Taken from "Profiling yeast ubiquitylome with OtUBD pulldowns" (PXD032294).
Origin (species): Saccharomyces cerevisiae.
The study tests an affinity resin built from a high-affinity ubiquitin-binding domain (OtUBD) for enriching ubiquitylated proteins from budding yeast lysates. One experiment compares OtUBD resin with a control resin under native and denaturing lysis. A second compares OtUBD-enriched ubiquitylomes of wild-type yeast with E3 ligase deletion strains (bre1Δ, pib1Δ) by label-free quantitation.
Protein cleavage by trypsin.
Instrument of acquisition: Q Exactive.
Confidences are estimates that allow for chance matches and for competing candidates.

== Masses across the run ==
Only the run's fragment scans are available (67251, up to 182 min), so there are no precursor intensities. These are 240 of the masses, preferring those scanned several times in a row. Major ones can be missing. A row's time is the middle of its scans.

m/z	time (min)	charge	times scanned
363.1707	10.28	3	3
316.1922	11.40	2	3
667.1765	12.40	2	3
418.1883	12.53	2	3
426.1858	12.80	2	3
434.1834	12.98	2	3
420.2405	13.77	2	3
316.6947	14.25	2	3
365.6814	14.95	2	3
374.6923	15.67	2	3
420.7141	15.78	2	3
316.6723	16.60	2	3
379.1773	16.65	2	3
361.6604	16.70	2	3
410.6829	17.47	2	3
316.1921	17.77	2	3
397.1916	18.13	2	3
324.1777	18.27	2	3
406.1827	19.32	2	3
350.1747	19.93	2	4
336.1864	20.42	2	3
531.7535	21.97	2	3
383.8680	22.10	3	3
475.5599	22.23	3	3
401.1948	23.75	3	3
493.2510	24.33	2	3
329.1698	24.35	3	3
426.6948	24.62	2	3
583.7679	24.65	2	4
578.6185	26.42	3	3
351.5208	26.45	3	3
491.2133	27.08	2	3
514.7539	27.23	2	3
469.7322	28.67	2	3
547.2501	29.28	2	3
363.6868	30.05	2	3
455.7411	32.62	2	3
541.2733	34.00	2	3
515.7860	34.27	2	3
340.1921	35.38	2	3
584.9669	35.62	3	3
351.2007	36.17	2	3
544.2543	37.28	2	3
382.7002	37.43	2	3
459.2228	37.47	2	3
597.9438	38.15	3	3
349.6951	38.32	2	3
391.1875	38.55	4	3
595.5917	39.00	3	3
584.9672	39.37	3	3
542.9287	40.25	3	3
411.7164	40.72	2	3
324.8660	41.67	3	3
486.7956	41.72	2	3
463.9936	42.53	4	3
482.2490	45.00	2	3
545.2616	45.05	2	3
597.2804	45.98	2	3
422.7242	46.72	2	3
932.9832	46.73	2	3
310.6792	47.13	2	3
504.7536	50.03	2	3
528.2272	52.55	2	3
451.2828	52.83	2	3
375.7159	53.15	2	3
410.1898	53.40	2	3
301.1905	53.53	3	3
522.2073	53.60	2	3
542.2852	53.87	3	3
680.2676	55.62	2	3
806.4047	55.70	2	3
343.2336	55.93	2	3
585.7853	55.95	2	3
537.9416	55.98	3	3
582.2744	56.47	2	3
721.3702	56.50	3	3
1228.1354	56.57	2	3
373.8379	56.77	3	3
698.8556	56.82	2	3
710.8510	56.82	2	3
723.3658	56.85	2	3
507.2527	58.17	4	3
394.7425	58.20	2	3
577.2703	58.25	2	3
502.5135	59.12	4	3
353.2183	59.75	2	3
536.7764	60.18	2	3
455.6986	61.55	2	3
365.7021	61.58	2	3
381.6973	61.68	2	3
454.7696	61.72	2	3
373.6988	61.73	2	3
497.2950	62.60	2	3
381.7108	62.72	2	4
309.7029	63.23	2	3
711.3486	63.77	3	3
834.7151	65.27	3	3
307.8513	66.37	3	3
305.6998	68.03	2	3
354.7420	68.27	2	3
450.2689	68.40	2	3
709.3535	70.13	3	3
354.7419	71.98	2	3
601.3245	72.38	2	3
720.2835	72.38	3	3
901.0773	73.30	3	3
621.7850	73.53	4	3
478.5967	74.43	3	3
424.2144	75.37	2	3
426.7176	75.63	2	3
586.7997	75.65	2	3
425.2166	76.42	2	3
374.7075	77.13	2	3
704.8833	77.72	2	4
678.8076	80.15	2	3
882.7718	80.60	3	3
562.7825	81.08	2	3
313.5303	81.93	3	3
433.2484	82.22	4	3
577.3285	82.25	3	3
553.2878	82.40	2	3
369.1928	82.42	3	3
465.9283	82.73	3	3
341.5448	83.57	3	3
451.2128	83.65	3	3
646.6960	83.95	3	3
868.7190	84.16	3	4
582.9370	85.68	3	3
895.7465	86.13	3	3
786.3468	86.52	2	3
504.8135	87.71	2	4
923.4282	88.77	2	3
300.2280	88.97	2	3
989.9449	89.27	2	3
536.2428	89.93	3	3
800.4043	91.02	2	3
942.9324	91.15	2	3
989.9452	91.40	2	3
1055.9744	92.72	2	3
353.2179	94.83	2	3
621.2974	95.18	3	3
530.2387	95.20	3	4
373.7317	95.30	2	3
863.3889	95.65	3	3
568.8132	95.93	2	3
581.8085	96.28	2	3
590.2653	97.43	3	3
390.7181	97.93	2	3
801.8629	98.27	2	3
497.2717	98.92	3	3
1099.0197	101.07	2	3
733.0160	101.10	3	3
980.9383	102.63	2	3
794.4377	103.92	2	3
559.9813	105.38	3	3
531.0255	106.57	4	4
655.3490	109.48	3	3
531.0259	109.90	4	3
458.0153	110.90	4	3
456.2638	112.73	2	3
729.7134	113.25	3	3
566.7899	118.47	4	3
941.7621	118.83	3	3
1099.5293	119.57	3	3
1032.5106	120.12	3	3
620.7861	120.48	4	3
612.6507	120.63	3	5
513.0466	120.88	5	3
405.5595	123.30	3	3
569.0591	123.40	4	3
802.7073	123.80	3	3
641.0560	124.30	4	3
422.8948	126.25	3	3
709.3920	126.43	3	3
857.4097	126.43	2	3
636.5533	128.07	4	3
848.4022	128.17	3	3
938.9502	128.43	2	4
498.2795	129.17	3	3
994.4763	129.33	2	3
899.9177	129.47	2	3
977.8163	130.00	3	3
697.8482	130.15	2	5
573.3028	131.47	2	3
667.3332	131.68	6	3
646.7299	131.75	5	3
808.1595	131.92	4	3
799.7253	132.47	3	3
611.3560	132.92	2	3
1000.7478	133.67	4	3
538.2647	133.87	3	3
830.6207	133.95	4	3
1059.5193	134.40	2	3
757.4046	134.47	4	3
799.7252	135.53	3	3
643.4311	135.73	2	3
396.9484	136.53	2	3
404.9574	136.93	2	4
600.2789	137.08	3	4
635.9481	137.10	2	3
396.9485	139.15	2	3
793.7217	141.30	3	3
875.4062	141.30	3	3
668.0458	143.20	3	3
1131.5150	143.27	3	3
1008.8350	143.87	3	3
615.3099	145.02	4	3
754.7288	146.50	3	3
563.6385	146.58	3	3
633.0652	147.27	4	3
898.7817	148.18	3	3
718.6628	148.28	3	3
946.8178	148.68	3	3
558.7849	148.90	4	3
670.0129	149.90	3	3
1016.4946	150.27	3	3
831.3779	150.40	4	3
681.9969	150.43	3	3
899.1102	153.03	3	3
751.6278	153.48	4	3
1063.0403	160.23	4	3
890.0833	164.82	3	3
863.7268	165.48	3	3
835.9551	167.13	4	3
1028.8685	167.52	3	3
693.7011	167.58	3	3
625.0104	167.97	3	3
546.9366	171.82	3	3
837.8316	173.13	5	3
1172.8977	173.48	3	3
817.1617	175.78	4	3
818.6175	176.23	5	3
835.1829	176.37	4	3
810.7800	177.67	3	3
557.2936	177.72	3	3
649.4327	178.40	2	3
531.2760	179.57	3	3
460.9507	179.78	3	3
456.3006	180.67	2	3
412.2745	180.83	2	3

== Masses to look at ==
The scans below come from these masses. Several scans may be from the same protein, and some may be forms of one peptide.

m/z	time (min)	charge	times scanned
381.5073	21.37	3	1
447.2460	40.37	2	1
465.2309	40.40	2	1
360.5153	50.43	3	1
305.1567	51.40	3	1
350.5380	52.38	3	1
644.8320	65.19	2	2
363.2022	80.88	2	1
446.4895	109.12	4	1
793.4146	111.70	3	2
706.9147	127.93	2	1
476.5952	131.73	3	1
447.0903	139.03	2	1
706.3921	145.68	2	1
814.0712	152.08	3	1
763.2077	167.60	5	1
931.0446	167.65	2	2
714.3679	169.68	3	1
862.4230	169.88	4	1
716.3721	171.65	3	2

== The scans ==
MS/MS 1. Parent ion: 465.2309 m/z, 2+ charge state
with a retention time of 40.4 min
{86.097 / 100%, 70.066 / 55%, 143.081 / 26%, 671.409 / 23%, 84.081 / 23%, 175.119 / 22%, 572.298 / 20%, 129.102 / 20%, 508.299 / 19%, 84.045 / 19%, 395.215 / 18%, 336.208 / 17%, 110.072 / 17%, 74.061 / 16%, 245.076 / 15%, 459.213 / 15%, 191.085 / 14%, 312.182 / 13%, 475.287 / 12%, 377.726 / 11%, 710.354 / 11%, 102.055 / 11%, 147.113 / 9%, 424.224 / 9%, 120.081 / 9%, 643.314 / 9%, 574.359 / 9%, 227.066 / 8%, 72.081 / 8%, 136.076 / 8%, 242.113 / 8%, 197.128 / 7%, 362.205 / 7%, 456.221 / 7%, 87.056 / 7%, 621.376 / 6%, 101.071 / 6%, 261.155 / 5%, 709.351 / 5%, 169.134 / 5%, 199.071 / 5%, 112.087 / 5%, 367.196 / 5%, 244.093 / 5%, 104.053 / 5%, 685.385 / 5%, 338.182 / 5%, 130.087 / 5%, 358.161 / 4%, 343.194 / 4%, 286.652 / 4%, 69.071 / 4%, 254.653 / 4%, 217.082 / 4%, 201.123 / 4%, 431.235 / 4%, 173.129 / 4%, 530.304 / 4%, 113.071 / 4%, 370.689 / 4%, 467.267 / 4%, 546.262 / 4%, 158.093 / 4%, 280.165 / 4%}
First choice: EDILM[Oxidation]HR
Estimated confidence: 99%
Runners-up: none close
Marked peaks: y1 at 175.119, y2 at 312.182, y3 at 459.213, y4 at 572.298, y4++ at 286.652, y5 at 685.385, y5++ at 343.194, b2 at 245.076, b3 at 358.161, y1-NH3 at 158.093, y3-CH4SO at 395.215, y4-CH4SO at 508.299, y4-CH4SO++ at 254.653, b2-H2O at 227.066, a1 at 102.055, a2 at 217.082, precursor-H2O++ at 456.221, immonium E-H2O at 84.045, immonium L/I at 86.097, immonium M at 104.053, immonium H at 110.072, immonium R-NH3 at 112.087

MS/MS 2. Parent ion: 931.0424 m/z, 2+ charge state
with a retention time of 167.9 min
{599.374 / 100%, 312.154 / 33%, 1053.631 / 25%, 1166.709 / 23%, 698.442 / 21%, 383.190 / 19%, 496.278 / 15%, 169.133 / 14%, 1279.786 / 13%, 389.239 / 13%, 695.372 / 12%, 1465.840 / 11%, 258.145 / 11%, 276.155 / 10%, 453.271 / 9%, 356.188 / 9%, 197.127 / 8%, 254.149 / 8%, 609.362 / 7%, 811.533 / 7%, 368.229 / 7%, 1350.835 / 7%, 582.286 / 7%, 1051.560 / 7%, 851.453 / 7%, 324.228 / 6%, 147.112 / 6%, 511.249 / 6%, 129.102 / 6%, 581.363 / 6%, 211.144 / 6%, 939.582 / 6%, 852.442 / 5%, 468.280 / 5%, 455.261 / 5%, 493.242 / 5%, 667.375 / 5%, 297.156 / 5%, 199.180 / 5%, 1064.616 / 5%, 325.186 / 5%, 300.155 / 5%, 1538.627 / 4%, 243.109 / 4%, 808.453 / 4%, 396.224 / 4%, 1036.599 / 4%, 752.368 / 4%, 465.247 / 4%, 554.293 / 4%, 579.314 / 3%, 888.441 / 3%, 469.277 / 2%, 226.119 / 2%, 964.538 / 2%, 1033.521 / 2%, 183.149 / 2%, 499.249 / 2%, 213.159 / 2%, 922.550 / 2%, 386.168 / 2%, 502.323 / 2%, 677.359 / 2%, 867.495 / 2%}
First choice: AGAPVDALINQIVPLLEK
Estimated confidence: 98%
Runners-up: none close
Marked peaks: y1 at 147.112, y2 at 276.155, y3 at 389.239, y4 at 502.323, y5 at 599.374, y6 at 698.442, y7 at 811.533, y8 at 939.582, y9 at 1053.631, y10 at 1166.709, y11 at 1279.786, y12 at 1350.835, y13 at 1465.840, b4 at 297.156, b5 at 396.224, b6 at 511.249, b7 at 582.286, b8 at 695.372, b9 at 808.453, y1-H2O at 129.102, y2-H2O at 258.145, y5-H2O at 581.363, y8-NH3 at 922.550, y9-NH3 at 1036.599, b6-H2O at 493.242, b8-H2O at 677.359, b11-NH3 at 1033.521, a5 at 368.229, a7 at 554.293, a8 at 667.375, internal-PV-CO at 169.133, internal-PL-CO at 183.149, internal-PV at 197.127, internal-PL at 211.144, internal-IV at 213.159, internal-GAP at 226.119, internal-NQ at 243.109, internal-DAL at 300.155, internal-PVD at 312.154, internal-PLL at 324.228, internal-GAPV at 325.186, internal-APVD at 383.190, internal-PLLE at 453.271, internal-NQIV at 455.261, internal-LINQ at 469.277, internal-PVDAL at 496.278, internal-PVDALI at 609.362

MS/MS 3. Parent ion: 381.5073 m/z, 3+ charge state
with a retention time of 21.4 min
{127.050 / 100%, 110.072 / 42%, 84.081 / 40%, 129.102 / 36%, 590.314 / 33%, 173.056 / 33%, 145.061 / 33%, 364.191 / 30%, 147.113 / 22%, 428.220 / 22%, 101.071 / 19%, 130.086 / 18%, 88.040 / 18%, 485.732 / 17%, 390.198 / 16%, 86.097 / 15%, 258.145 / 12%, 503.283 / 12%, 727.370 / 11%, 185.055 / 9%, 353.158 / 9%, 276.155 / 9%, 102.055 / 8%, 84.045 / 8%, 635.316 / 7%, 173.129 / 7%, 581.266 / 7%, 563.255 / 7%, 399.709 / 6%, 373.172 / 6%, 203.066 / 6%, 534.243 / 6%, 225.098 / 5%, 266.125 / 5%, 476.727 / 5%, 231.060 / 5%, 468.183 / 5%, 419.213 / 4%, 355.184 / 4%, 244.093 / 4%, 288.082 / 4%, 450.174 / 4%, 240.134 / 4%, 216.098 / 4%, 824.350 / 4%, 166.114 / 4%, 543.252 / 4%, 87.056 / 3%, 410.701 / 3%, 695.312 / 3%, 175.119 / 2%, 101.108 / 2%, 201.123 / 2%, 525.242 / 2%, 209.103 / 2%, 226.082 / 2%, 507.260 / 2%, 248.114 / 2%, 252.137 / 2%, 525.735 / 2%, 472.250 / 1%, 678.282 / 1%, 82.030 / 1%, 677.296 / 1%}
First choice: GDDGAHSINEK
Estimated confidence: 99%
Runners-up: none close
Marked peaks: y1 at 147.113, y2 at 276.155, y3 at 390.198, y4 at 503.283, y5 at 590.314, y6 at 727.370, y6++ at 364.191, y7++ at 399.709, y8++ at 428.220, y9++ at 485.732, y10++ at 543.252, b2 at 173.056, b3 at 288.082, y1-H2O at 129.102, y1-NH3 at 130.086, y2-H2O at 258.145, y3-NH3 at 373.172, y6-H2O++ at 355.184, y8-H2O++ at 419.213, y9-H2O++ at 476.727, y10-H2O++ at 534.243, a2 at 145.061, internal-SI-CO at 173.129, internal-SI at 201.123, internal-DD-CO at 203.066, internal-AH at 209.103, internal-NE-CO at 216.098, internal-HS at 225.098, internal-NE-H2O at 226.082, internal-DD at 231.060, internal-NE at 244.093, internal-GAH at 266.125, internal-GAHS at 353.158, immonium E-H2O at 84.045, immonium K-NH3 at 84.081, immonium L/I at 86.097, immonium N at 87.056, immonium D at 88.040, immonium K at 101.108, immonium E at 102.055, immonium H at 110.072

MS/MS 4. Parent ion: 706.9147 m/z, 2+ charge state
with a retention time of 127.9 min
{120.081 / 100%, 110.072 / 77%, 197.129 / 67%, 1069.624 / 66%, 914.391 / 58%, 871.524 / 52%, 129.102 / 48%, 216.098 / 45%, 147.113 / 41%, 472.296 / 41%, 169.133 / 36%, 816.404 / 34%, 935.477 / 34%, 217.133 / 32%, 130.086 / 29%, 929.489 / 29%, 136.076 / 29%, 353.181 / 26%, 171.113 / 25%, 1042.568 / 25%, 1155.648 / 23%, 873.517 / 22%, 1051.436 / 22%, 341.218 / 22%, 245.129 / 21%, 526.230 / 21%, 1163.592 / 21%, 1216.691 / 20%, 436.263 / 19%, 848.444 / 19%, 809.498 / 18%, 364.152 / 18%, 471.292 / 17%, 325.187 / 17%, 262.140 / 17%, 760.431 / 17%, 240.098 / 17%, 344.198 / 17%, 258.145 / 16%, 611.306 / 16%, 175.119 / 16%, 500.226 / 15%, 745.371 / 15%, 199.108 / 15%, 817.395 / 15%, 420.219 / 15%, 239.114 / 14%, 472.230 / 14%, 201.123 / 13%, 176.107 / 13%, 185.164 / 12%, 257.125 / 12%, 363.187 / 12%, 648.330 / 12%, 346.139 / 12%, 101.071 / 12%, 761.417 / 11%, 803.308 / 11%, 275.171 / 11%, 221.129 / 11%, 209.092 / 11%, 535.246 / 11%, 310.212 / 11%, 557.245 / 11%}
First choice: VPFPTPTTIGAAIK
Estimated confidence: 90%
Runners-up: none close
Marked peaks: y1 at 147.113, y9 at 871.524, y9++ at 436.263, y11 at 1069.624, y12 at 1216.691, b2 at 197.129, b3 at 344.198, y1-H2O at 129.102, y1-NH3 at 130.086, a2 at 169.133, immonium F at 120.081

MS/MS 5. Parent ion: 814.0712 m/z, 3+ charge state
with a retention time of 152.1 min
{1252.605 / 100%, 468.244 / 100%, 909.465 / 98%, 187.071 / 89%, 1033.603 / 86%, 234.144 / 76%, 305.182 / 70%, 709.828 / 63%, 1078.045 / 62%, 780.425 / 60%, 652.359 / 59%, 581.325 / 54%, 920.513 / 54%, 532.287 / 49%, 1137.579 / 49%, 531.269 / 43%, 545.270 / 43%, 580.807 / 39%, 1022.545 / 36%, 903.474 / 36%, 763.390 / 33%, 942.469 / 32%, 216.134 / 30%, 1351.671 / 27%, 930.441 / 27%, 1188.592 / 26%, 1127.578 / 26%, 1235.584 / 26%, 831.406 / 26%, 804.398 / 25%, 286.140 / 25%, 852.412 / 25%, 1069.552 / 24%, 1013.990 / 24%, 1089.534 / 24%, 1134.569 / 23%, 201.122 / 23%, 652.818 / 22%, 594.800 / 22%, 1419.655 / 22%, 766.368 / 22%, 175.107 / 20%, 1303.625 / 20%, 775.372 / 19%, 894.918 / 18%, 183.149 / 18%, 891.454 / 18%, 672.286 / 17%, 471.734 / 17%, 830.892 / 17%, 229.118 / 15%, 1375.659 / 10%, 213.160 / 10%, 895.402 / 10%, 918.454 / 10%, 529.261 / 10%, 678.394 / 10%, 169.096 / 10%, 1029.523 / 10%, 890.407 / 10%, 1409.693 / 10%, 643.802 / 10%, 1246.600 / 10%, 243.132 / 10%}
First choice: DAVKDREQFVDDLEQALYASK
Estimated confidence: 99%
Runners-up: none close
Marked peaks: y2 at 234.144, y3 at 305.182, y4 at 468.244, y5 at 581.325, y6 at 652.359, y7 at 780.425, y8 at 909.465, y9 at 1022.545, y10 at 1137.579, y11 at 1252.605, y12 at 1351.671, y17++ at 1013.990, y18++ at 1078.045, y19++ at 1127.578, b2 at 187.071, b3 at 286.140, b5 at 529.261, b8 at 942.469, b8++ at 471.734, b9 at 1089.534, b9++ at 545.270, b10 at 1188.592, b10++ at 594.800, b11 at 1303.625, b12++ at 709.828, b13++ at 766.368, b14++ at 830.892, b15++ at 894.918, b16++ at 930.441, y2-H2O at 216.134, y7-NH3 at 763.390, y8-H2O at 891.454, y11-NH3 at 1235.584, b11-NH3++ at 643.802, internal-DL-CO at 201.122, internal-DL at 229.118, internal-LE at 243.132

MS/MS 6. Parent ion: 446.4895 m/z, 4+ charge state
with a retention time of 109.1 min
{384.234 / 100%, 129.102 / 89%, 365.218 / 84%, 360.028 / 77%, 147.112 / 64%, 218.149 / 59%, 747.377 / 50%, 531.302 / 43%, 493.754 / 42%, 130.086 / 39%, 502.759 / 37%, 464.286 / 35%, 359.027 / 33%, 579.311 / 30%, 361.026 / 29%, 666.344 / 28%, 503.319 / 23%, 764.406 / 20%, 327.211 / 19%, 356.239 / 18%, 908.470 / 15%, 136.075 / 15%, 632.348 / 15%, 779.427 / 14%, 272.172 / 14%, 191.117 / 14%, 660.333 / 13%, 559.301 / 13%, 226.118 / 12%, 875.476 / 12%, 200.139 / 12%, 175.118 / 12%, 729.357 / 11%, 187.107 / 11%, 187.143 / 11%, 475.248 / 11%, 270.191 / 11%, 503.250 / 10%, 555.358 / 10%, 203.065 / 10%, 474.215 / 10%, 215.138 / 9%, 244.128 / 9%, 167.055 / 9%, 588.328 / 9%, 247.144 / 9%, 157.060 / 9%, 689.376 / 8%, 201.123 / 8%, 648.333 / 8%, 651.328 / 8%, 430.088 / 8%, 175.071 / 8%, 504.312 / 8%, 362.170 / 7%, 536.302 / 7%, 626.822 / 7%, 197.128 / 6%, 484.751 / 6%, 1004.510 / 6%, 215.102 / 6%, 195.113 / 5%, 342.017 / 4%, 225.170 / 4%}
First choice: RLGGFTDKEISDVFAK
Estimated confidence: 99%
Runners-up: none close
Marked peaks: y1 at 147.112, y2 at 218.149, y3 at 365.218, y4 at 464.286, y5 at 579.311, y6 at 666.344, y7 at 779.427, y8 at 908.470, y11++ at 626.822, b2 at 270.191, b3 at 327.211, b4 at 384.234, b5 at 531.302, b6 at 632.348, b7 at 747.377, b8 at 875.476, b9 at 1004.510, b9++ at 502.759, b10++ at 559.301, b12++ at 660.333, y1-H2O at 129.102, y1-NH3 at 130.086, y2-H2O at 200.139, y2-NH3 at 201.123, y6-H2O at 648.333, b9-H2O++ at 493.754, b12-H2O++ at 651.328, a4 at 356.239, internal-SD-CO at 175.071, internal-DV-CO at 187.107, internal-SD at 203.065, internal-DV at 215.102, internal-DK at 244.128, internal-VF at 247.144, internal-DVF at 362.170, internal-TDKE at 474.215

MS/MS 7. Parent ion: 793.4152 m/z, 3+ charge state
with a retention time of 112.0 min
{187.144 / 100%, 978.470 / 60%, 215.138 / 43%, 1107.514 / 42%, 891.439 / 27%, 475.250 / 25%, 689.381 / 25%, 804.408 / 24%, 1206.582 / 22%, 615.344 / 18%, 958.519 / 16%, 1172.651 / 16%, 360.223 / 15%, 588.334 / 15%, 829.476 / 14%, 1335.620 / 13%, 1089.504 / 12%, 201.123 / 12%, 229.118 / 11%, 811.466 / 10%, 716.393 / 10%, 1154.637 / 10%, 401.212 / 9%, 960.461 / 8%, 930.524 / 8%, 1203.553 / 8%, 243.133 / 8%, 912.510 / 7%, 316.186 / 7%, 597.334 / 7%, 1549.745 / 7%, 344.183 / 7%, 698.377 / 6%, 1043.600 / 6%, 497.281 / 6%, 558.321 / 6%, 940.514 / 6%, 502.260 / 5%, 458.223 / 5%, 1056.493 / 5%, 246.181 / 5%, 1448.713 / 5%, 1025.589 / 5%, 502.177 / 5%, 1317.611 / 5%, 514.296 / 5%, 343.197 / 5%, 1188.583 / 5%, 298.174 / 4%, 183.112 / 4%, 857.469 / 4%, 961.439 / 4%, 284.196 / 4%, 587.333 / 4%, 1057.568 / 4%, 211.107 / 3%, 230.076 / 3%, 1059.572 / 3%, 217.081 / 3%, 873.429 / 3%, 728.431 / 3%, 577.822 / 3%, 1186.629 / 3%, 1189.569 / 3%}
First choice: no confident match

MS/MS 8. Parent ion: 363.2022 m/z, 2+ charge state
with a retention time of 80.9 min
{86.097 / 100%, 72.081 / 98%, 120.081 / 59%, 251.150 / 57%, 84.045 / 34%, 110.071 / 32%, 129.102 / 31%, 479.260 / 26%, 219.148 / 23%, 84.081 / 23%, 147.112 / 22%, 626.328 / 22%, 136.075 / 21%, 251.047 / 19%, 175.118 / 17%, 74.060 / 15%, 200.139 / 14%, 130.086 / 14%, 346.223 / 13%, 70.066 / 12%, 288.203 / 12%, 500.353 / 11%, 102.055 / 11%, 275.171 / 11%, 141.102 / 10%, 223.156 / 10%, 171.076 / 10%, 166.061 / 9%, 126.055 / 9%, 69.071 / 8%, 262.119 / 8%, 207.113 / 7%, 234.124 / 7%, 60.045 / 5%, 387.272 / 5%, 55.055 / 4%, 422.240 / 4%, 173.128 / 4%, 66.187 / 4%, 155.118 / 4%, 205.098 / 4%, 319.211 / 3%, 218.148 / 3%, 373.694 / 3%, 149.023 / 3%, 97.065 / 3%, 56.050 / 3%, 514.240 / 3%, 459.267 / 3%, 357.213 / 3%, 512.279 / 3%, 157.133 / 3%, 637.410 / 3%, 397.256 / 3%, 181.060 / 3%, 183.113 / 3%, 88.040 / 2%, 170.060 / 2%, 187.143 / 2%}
First choice: VFGFGAK
Estimated confidence: 99%
Runners-up: none close
Marked peaks: y1 at 147.112, y2 at 218.148, y3 at 275.171, y4 at 422.240, y5 at 479.260, y6 at 626.328, y1-H2O at 129.102, y1-NH3 at 130.086, y2-H2O at 200.139, a2 at 219.148, internal-GFG at 262.119, immonium V at 72.081, immonium K-NH3 at 84.081, immonium F at 120.081

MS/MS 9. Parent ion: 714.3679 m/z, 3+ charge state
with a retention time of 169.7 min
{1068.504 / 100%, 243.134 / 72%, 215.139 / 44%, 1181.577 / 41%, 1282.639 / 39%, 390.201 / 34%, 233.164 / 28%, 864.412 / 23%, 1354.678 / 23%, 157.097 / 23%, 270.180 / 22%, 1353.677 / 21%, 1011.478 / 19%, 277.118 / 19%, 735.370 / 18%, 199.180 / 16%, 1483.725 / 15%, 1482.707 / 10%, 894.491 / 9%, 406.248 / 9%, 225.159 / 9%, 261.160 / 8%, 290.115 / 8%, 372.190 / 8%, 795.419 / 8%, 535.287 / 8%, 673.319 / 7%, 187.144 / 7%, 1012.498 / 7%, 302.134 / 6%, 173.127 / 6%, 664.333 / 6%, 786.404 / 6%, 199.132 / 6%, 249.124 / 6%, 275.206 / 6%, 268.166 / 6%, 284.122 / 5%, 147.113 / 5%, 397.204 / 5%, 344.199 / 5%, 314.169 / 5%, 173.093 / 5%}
First choice: GVIEFLEATLGFEAEEMKK
Estimated confidence: 99%
Runners-up: none close
Marked peaks: y1 at 147.113, y2 at 275.206, y3 at 406.248, y4 at 535.287, y5 at 664.333, y6 at 735.370, y7 at 864.412, y8 at 1011.478, y9 at 1068.504, y10 at 1181.577, y11 at 1282.639, y12 at 1353.677, y13 at 1482.707, b2 at 157.097, b3 at 270.180, internal-AT at 173.093, internal-TL-CO at 187.144, internal-TL at 215.139, internal-FL-CO at 233.164, internal-IE at 243.134, internal-EF-CO at 249.124, internal-FL at 261.160, internal-EF at 277.118, internal-EAT-H2O at 284.122, internal-EAT at 302.134, internal-LEA at 314.169, internal-IEF-H2O at 372.190, internal-IEF at 390.201, y12 iso1 at 1354.678

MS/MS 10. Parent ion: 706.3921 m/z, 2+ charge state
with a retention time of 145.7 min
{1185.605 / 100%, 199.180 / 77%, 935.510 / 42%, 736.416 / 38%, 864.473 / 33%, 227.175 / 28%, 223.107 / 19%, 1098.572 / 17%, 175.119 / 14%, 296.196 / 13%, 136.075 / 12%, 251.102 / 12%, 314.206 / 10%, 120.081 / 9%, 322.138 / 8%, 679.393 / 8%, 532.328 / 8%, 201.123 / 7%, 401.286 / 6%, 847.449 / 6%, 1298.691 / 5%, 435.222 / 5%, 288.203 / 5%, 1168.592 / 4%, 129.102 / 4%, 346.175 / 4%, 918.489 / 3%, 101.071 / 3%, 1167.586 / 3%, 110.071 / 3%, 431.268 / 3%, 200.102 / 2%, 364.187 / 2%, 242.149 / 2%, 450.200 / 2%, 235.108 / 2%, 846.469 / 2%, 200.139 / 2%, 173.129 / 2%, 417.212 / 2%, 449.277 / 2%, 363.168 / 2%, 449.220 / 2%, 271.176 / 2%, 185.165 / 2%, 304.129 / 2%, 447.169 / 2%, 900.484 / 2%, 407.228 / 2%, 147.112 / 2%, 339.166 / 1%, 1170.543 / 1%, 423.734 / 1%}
First choice: IISYAQGFMLIR
Estimated confidence: 99%
Runners-up: none close
Marked peaks: y1 at 175.119, y2 at 288.203, y3 at 401.286, y4 at 532.328, y5 at 679.393, y6 at 736.416, y7 at 864.473, y8 at 935.510, y9 at 1098.572, y10 at 1185.605, y11 at 1298.691, b2 at 227.175, b3 at 314.206, y2-NH3 at 271.176, y7-NH3 at 847.449, y8-NH3 at 918.489, y10-H2O at 1167.586, b3-H2O at 296.196, a2 at 199.180, internal-IS-CO at 173.129, internal-AQ at 200.102, internal-IS at 201.123, internal-SY-CO at 223.107, internal-YA at 235.108, internal-SY at 251.102, internal-SYA-H2O at 304.129, internal-SYA at 322.138, internal-ISY-H2O at 346.175, internal-YAQ at 363.168, internal-ISY at 364.187, internal-ISYA at 435.222, internal-GFML at 449.220, internal-SYAQ at 450.200, immonium Q at 101.071, immonium F at 120.081, immonium Y at 136.075

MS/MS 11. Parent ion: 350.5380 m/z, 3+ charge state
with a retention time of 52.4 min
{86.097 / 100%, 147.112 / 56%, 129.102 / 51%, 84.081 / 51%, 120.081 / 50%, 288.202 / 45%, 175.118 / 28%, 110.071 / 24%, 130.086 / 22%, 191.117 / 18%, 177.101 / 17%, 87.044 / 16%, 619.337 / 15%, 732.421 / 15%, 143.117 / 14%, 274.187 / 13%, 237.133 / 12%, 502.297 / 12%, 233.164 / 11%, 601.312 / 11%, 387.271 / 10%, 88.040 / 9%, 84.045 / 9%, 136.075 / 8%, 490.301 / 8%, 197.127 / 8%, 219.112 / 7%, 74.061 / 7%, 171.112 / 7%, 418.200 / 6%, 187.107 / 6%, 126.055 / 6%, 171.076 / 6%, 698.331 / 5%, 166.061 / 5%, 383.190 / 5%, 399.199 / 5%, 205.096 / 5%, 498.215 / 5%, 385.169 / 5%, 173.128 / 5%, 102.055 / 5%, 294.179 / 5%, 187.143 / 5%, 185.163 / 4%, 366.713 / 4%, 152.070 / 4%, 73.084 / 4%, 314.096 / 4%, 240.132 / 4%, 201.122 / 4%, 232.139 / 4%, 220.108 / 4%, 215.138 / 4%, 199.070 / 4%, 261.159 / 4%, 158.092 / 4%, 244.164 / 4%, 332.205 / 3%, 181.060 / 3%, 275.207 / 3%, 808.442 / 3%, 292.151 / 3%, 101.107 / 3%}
First choice: VAFLESQKK
Estimated confidence: 99%
Runners-up: none close
Marked peaks: y1 at 147.112, y1++ at 74.061, y2 at 275.207, y4 at 490.301, y5 at 619.337, y6 at 732.421, y6++ at 366.713, b2 at 171.112, y1-H2O at 129.102, y1-NH3 at 130.086, a2 at 143.117, immonium E-H2O at 84.045, immonium K-NH3 at 84.081, immonium L/I at 86.097, immonium K at 101.107, immonium E at 102.055, immonium F at 120.081

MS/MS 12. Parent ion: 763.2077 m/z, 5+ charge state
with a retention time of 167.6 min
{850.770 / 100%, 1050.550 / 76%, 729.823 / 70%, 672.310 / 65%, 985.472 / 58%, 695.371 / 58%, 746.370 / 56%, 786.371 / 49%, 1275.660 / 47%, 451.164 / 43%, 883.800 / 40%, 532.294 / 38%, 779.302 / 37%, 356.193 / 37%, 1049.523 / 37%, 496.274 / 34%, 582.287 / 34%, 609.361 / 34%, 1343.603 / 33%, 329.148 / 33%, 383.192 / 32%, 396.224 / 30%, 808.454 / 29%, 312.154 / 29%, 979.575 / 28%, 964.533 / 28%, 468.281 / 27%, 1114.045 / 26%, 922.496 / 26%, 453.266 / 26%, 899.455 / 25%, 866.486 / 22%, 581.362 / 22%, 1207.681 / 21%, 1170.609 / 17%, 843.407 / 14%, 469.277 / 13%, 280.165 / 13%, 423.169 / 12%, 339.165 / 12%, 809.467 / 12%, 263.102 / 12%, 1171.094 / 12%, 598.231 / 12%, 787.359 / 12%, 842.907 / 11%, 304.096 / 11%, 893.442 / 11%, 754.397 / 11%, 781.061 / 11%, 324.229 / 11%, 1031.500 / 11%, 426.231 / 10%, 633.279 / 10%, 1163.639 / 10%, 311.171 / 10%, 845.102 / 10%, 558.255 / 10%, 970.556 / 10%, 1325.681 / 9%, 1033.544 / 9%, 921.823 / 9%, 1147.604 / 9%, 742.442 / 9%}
Compared with scan 2, the neutral mass is about 1950.93 Da heavier. Shared peaks include that scan's b5, b7, b8 and b9.
First choice: AGAPVDALINQIVPLLEKGDIIIDGGNSHFPDSNRR
Estimated confidence: 99%
Runners-up: none close
Marked peaks: y4 at 532.294, y12 at 1343.603, y12++ at 672.310, y13++ at 729.823, y14++ at 786.371, y15++ at 842.907, y16++ at 899.455, y18++ at 985.472, y19++ at 1049.523, y20++ at 1114.045, y21++ at 1170.609, y23++ at 1275.660, y23+++ at 850.770, y24+++ at 883.800, b5 at 396.224, b7 at 582.287, b8 at 695.371, b9 at 808.454, b10 at 922.496, b11 at 1050.550, b12 at 1163.639, b11-NH3 at 1033.544, internal-PVD at 312.154, internal-PLL at 324.229, internal-INQ at 356.193, internal-APVD at 383.192, internal-PLLE at 453.266, internal-LINQ at 469.277, internal-PVDAL at 496.274, internal-PLLEK at 581.362, internal-PVDALI at 609.361, y15++ iso1 at 843.407

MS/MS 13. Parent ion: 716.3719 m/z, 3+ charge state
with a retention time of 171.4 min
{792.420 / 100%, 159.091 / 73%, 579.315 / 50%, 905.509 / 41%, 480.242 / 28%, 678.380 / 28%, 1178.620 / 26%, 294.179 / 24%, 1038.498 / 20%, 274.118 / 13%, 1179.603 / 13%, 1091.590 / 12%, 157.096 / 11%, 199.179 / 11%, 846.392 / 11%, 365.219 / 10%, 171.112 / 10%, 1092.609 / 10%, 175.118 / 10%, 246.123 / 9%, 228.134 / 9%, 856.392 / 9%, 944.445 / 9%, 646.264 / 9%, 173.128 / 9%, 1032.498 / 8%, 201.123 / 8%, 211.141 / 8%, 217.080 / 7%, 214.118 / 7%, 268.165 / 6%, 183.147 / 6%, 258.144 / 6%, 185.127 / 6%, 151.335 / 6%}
First choice: GVTDDTGPLLSWINVVDAFK
Estimated confidence: 99%
Runners-up: none close
Marked peaks: y2 at 294.179, y3 at 365.219, y4 at 480.242, y5 at 579.315, y6 at 678.380, y7 at 792.420, y8 at 905.509, y9 at 1091.590, y10 at 1178.620, b2 at 157.096, b3 at 258.144, b7 at 646.264, b9 at 856.392, b11-H2O at 1038.498, internal-VT-CO at 173.128, internal-PL-CO at 183.147, internal-VT at 201.123, internal-PL at 211.141, internal-NV at 214.118, internal-TD at 217.080, internal-IN at 228.134, internal-SW-CO at 246.123, internal-GPL at 268.165, internal-SW at 274.118, immonium W at 159.091

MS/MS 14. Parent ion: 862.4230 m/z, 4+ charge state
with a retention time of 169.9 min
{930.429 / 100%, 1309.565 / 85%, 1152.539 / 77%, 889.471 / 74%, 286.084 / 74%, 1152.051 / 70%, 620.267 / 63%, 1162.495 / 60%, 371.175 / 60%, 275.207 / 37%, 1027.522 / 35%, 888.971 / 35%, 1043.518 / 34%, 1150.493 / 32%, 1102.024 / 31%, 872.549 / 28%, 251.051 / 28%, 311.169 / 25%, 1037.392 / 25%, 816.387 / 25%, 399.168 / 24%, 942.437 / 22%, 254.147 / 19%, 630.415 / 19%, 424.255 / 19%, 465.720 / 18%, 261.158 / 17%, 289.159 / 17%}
First choice: ASGQEFPVNLVTC[Methylthio]FEGMEESGSLKLDELIKK isolated at M+2
Estimated confidence: 90%
Runners-up: none close
Marked peaks: y2 at 275.207, y5 at 630.415, y16++ at 888.971, y20++ at 1152.051, b6 at 620.267, b8 at 816.387, b9 at 930.429, b10 at 1043.518, internal-PVN at 311.169, internal-PVNL at 424.255, y16++ iso1 at 889.471

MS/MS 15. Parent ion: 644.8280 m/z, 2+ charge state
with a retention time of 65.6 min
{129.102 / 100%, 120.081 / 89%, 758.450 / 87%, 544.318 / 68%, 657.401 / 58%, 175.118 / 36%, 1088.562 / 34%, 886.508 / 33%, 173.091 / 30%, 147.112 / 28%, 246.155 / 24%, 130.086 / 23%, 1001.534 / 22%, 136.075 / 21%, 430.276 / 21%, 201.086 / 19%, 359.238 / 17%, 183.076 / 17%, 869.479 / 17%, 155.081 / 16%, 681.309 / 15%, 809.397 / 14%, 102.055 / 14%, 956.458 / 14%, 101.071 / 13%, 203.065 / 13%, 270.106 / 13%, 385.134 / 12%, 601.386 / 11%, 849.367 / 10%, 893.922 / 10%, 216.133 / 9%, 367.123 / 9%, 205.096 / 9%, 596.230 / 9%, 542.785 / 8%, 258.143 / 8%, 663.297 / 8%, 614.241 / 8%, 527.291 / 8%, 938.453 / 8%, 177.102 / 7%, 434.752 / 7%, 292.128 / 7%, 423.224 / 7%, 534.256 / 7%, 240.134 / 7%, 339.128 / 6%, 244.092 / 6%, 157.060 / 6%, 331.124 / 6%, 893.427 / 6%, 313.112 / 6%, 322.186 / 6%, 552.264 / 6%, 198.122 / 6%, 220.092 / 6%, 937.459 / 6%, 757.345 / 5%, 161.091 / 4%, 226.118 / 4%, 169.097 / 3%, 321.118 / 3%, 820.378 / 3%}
First choice: EASDQTINALAR
Estimated confidence: 99%
Runners-up: none close
Marked peaks: y1 at 175.118, y2 at 246.155, y3 at 359.238, y4 at 430.276, y5 at 544.318, y6 at 657.401, y7 at 758.450, y8 at 886.508, y9 at 1001.534, y10 at 1088.562, b2 at 201.086, y5-NH3 at 527.291, y8-NH3 at 869.479, y8-H2O++ at 434.752, b2-H2O at 183.076, b3-H2O at 270.106, b4-H2O at 385.134, b6-H2O at 614.241, a1 at 102.055, a2 at 173.091, internal-SD at 203.065, internal-DQ at 244.092, internal-SDQ-H2O at 313.112, internal-SDQ at 331.124, immonium Q at 101.071

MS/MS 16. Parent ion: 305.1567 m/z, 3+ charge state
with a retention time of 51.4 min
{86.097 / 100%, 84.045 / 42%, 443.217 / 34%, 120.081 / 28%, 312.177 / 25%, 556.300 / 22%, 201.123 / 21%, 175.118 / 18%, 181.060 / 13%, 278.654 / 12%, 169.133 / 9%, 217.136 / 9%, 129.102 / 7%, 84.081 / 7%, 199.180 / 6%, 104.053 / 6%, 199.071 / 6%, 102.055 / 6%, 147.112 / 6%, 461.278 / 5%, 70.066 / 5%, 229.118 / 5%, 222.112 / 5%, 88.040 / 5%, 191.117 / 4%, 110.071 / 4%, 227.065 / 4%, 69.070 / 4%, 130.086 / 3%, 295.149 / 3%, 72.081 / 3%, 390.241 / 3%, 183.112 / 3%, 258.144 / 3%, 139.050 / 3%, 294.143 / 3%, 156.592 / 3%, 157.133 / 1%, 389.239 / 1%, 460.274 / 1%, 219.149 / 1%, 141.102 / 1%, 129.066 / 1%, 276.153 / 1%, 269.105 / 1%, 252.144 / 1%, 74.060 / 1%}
Compared with scan 1, this peptide measures about 16.00 Da lighter. The peaks in common include that scan's y1 and y2. Moved by the same mass, divided by the ion's charge: scan 1's y3 to 443.217, y4 to 556.300, y4++ to 278.654.
First choice: EDILMHR
Estimated confidence: 98%
Runners-up: none close
Marked peaks: y1 at 175.118, y2 at 312.177, y2++ at 156.592, y3 at 443.217, y3++ at 222.112, y4 at 556.300, y4++ at 278.654, y2-NH3 at 295.149, b2-H2O at 227.065, a1 at 102.055, internal-DI-CO at 201.123, internal-DI at 229.118, internal-MH at 269.105, immonium E-H2O at 84.045, immonium L/I at 86.097, immonium D at 88.040, immonium M at 104.053, immonium H at 110.071

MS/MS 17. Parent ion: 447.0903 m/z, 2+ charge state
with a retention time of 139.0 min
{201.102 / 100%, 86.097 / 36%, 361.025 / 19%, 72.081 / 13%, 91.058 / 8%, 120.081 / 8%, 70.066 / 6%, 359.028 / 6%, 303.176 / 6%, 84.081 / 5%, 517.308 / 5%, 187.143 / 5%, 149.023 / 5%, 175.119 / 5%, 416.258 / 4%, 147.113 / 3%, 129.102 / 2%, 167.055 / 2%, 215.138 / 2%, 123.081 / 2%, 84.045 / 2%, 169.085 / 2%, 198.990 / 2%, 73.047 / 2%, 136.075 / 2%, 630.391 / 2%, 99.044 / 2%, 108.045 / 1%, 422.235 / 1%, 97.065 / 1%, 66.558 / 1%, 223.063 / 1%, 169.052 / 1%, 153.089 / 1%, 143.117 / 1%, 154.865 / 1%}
First choice: no reliable match

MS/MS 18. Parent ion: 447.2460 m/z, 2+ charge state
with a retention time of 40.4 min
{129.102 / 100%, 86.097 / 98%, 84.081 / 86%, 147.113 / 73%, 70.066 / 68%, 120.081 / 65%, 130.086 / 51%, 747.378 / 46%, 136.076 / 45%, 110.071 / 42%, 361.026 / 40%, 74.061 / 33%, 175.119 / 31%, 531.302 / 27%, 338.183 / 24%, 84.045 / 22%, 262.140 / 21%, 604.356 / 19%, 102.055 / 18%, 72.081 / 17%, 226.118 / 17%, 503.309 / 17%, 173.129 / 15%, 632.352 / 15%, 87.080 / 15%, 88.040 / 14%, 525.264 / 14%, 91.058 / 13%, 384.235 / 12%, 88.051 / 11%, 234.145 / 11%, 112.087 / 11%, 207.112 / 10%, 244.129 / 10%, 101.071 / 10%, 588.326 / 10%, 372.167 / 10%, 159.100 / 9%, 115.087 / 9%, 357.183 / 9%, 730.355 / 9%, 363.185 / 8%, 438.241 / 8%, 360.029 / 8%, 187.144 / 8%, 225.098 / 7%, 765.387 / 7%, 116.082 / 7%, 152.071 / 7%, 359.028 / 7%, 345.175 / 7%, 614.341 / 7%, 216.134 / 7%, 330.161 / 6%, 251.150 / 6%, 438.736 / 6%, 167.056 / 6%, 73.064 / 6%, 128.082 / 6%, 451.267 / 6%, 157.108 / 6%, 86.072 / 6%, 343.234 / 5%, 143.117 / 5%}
Compared with scan 6, the neutral mass is about 889.45 Da lighter. Shared peaks include that scan's b4, b5, b6, b7 and y1.
First choice: RLGGFTDK
Estimated confidence: 98%
Runners-up: none close
Marked peaks: y1 at 147.113, y2 at 262.140, y3 at 363.185, b4 at 384.235, b5 at 531.302, b6 at 632.352, b7 at 747.378, y1-H2O at 129.102, y1-NH3 at 130.086, y2-H2O at 244.129, y3-H2O at 345.175, b6-H2O at 614.341, b7-NH3 at 730.355, a5 at 503.309, a6 at 604.356, precursor-H2O++ at 438.241, precursor-NH3++ at 438.736, immonium T at 74.061, immonium K-NH3 at 84.081, immonium L/I at 86.097, immonium D at 88.040, immonium R-NH3 at 112.087, immonium F at 120.081

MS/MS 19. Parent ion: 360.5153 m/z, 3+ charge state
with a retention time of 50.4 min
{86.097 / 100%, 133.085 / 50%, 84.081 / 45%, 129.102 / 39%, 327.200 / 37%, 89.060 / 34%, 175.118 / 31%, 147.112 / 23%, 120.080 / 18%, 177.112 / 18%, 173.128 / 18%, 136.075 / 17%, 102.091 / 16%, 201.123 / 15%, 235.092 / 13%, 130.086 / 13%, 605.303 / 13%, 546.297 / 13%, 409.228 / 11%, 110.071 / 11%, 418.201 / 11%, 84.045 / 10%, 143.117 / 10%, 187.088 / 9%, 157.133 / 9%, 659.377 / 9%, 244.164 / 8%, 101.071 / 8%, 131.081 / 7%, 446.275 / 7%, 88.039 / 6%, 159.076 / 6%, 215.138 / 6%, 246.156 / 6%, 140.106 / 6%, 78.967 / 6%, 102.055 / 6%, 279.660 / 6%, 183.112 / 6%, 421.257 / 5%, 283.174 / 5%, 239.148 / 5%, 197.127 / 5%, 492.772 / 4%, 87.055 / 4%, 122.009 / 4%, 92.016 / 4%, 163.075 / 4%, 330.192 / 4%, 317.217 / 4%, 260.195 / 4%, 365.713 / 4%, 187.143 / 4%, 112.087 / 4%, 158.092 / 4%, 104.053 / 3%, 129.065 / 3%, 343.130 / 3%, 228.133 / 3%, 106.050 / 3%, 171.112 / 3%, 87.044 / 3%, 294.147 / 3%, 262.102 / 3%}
First choice: C[Methylthio]LSALKNER
Estimated confidence: 99%
Runners-up: none close
Marked peaks: y1 at 175.118, y3 at 418.201, y4 at 546.297, y5 at 659.377, y5++ at 330.192, y6++ at 365.713, y7++ at 409.228, y1-NH3 at 158.092, a1 at 122.009, a2 at 235.092, immonium E-H2O at 84.045, immonium K-NH3 at 84.081, immonium L/I at 86.097, immonium N at 87.055, immonium E at 102.055, immonium R-NH3 at 112.087

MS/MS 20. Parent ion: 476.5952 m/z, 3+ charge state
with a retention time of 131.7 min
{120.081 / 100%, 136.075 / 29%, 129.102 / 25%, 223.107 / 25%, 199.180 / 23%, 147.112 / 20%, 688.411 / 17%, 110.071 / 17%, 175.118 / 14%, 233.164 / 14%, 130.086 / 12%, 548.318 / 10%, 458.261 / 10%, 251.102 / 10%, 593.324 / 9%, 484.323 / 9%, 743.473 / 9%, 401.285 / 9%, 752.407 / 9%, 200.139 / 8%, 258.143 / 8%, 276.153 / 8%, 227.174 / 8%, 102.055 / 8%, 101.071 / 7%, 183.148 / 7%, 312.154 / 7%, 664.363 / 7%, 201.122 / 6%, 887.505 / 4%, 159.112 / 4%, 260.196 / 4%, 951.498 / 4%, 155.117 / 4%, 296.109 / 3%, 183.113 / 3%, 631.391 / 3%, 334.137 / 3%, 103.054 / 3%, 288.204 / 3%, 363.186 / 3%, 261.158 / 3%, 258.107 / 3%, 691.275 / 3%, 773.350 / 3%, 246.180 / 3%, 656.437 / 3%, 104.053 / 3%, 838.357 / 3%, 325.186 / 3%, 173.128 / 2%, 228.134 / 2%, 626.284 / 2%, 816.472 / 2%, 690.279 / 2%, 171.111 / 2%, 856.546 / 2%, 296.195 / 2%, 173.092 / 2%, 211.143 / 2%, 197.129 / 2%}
Compared with scan 10, the neutral mass is about 15.99 Da heavier. Shared peaks include scan 10's b2, y1, y2 and y3. Moved by the same mass: that scan's y6 to 752.407, y8 to 951.498.
First choice: IISYAQGFM[Oxidation]LIR
Estimated confidence: 99%
Runners-up: none close
Marked peaks: y1 at 175.118, y2 at 288.204, y3 at 401.285, y6 at 752.407, y8 at 951.498, b2 at 227.174, b5 at 548.318, y4-CH4SO at 484.323, y5-CH4SO at 631.391, y6-CH4SO at 688.411, y7-CH4SO at 816.472, y8-CH4SO at 887.505, b3-H2O at 296.195, a2 at 199.180, immonium Q at 101.071, immonium M at 104.053, immonium F at 120.081, immonium Y at 136.075

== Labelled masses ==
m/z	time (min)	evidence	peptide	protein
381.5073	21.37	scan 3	GDDGAHSINEK	DUG1
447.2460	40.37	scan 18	RLGGFTDK	GND1
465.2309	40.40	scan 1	EDILM[Oxidation]HR	DUG1
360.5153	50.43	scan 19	C[Methylthio]LSALKNER	GND1
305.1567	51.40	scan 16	EDILMHR	DUG1
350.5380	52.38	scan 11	VAFLESQKK	NCP1
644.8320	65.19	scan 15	EASDQTINALAR	YKR018C (or a close relative)
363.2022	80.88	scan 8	VFGFGAK	YKR018C (or a close relative)
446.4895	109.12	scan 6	RLGGFTDKEISDVFAK	GND1
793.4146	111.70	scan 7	unknown	-
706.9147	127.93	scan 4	VPFPTPTTIGAAIK	NCP1
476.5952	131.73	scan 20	IISYAQGFM[Oxidation]LIR	GND1 (or a close relative)
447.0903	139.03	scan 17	unknown	-
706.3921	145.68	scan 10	IISYAQGFMLIR	GND1 (or a close relative)
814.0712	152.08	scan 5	DAVKDREQFVDDLEQALYASK	GND1
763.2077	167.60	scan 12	AGAPVDALINQIVPLLEKGDIIIDGGNSHFPDSNRR	GND1
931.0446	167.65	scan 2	AGAPVDALINQIVPLLEK	GND1
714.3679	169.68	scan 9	GVIEFLEATLGFEAEEMKK	YKR018C (or a close relative)
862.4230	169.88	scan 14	ASGQEFPVNLVTC[Methylthio]FEGMEESGSLKLDELIKK isolated at M+2	DUG1
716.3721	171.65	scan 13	GVTDDTGPLLSWINVVDAFK	DUG1

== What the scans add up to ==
- Scans 1, 3, 13, 14 and 16: 4 peptides of Cys-Gly metallodipeptidase DUG1 (DUG1, P43616). These scans cover residues 134-184, 307-313 and 445-455 of its 481 residues.
- Scans 2, 5, 6, 10, 12, 18, 19 and 20: 7 peptides of 6-phosphogluconate dehydrogenase, decarboxylating 1 (GND1, P38720). These scans cover residues 76-111, 205-220, 287-295 and 310-342 of its 489 residues. 1 of the peptides could also come from a close relative.
- Scans 4 and 11: 2 peptides of NADPH--cytochrome P450 reductase (NCP1, P16603). These scans cover residues 344-357 and 556-564 of its 691 residues.
- Scans 8, 9 and 15: 3 peptides of IML2-like protein YKR018C (YKR018C, P36114). These scans cover residues 4-10 and 61-91 of its 725 residues. Each could also come from a close relative.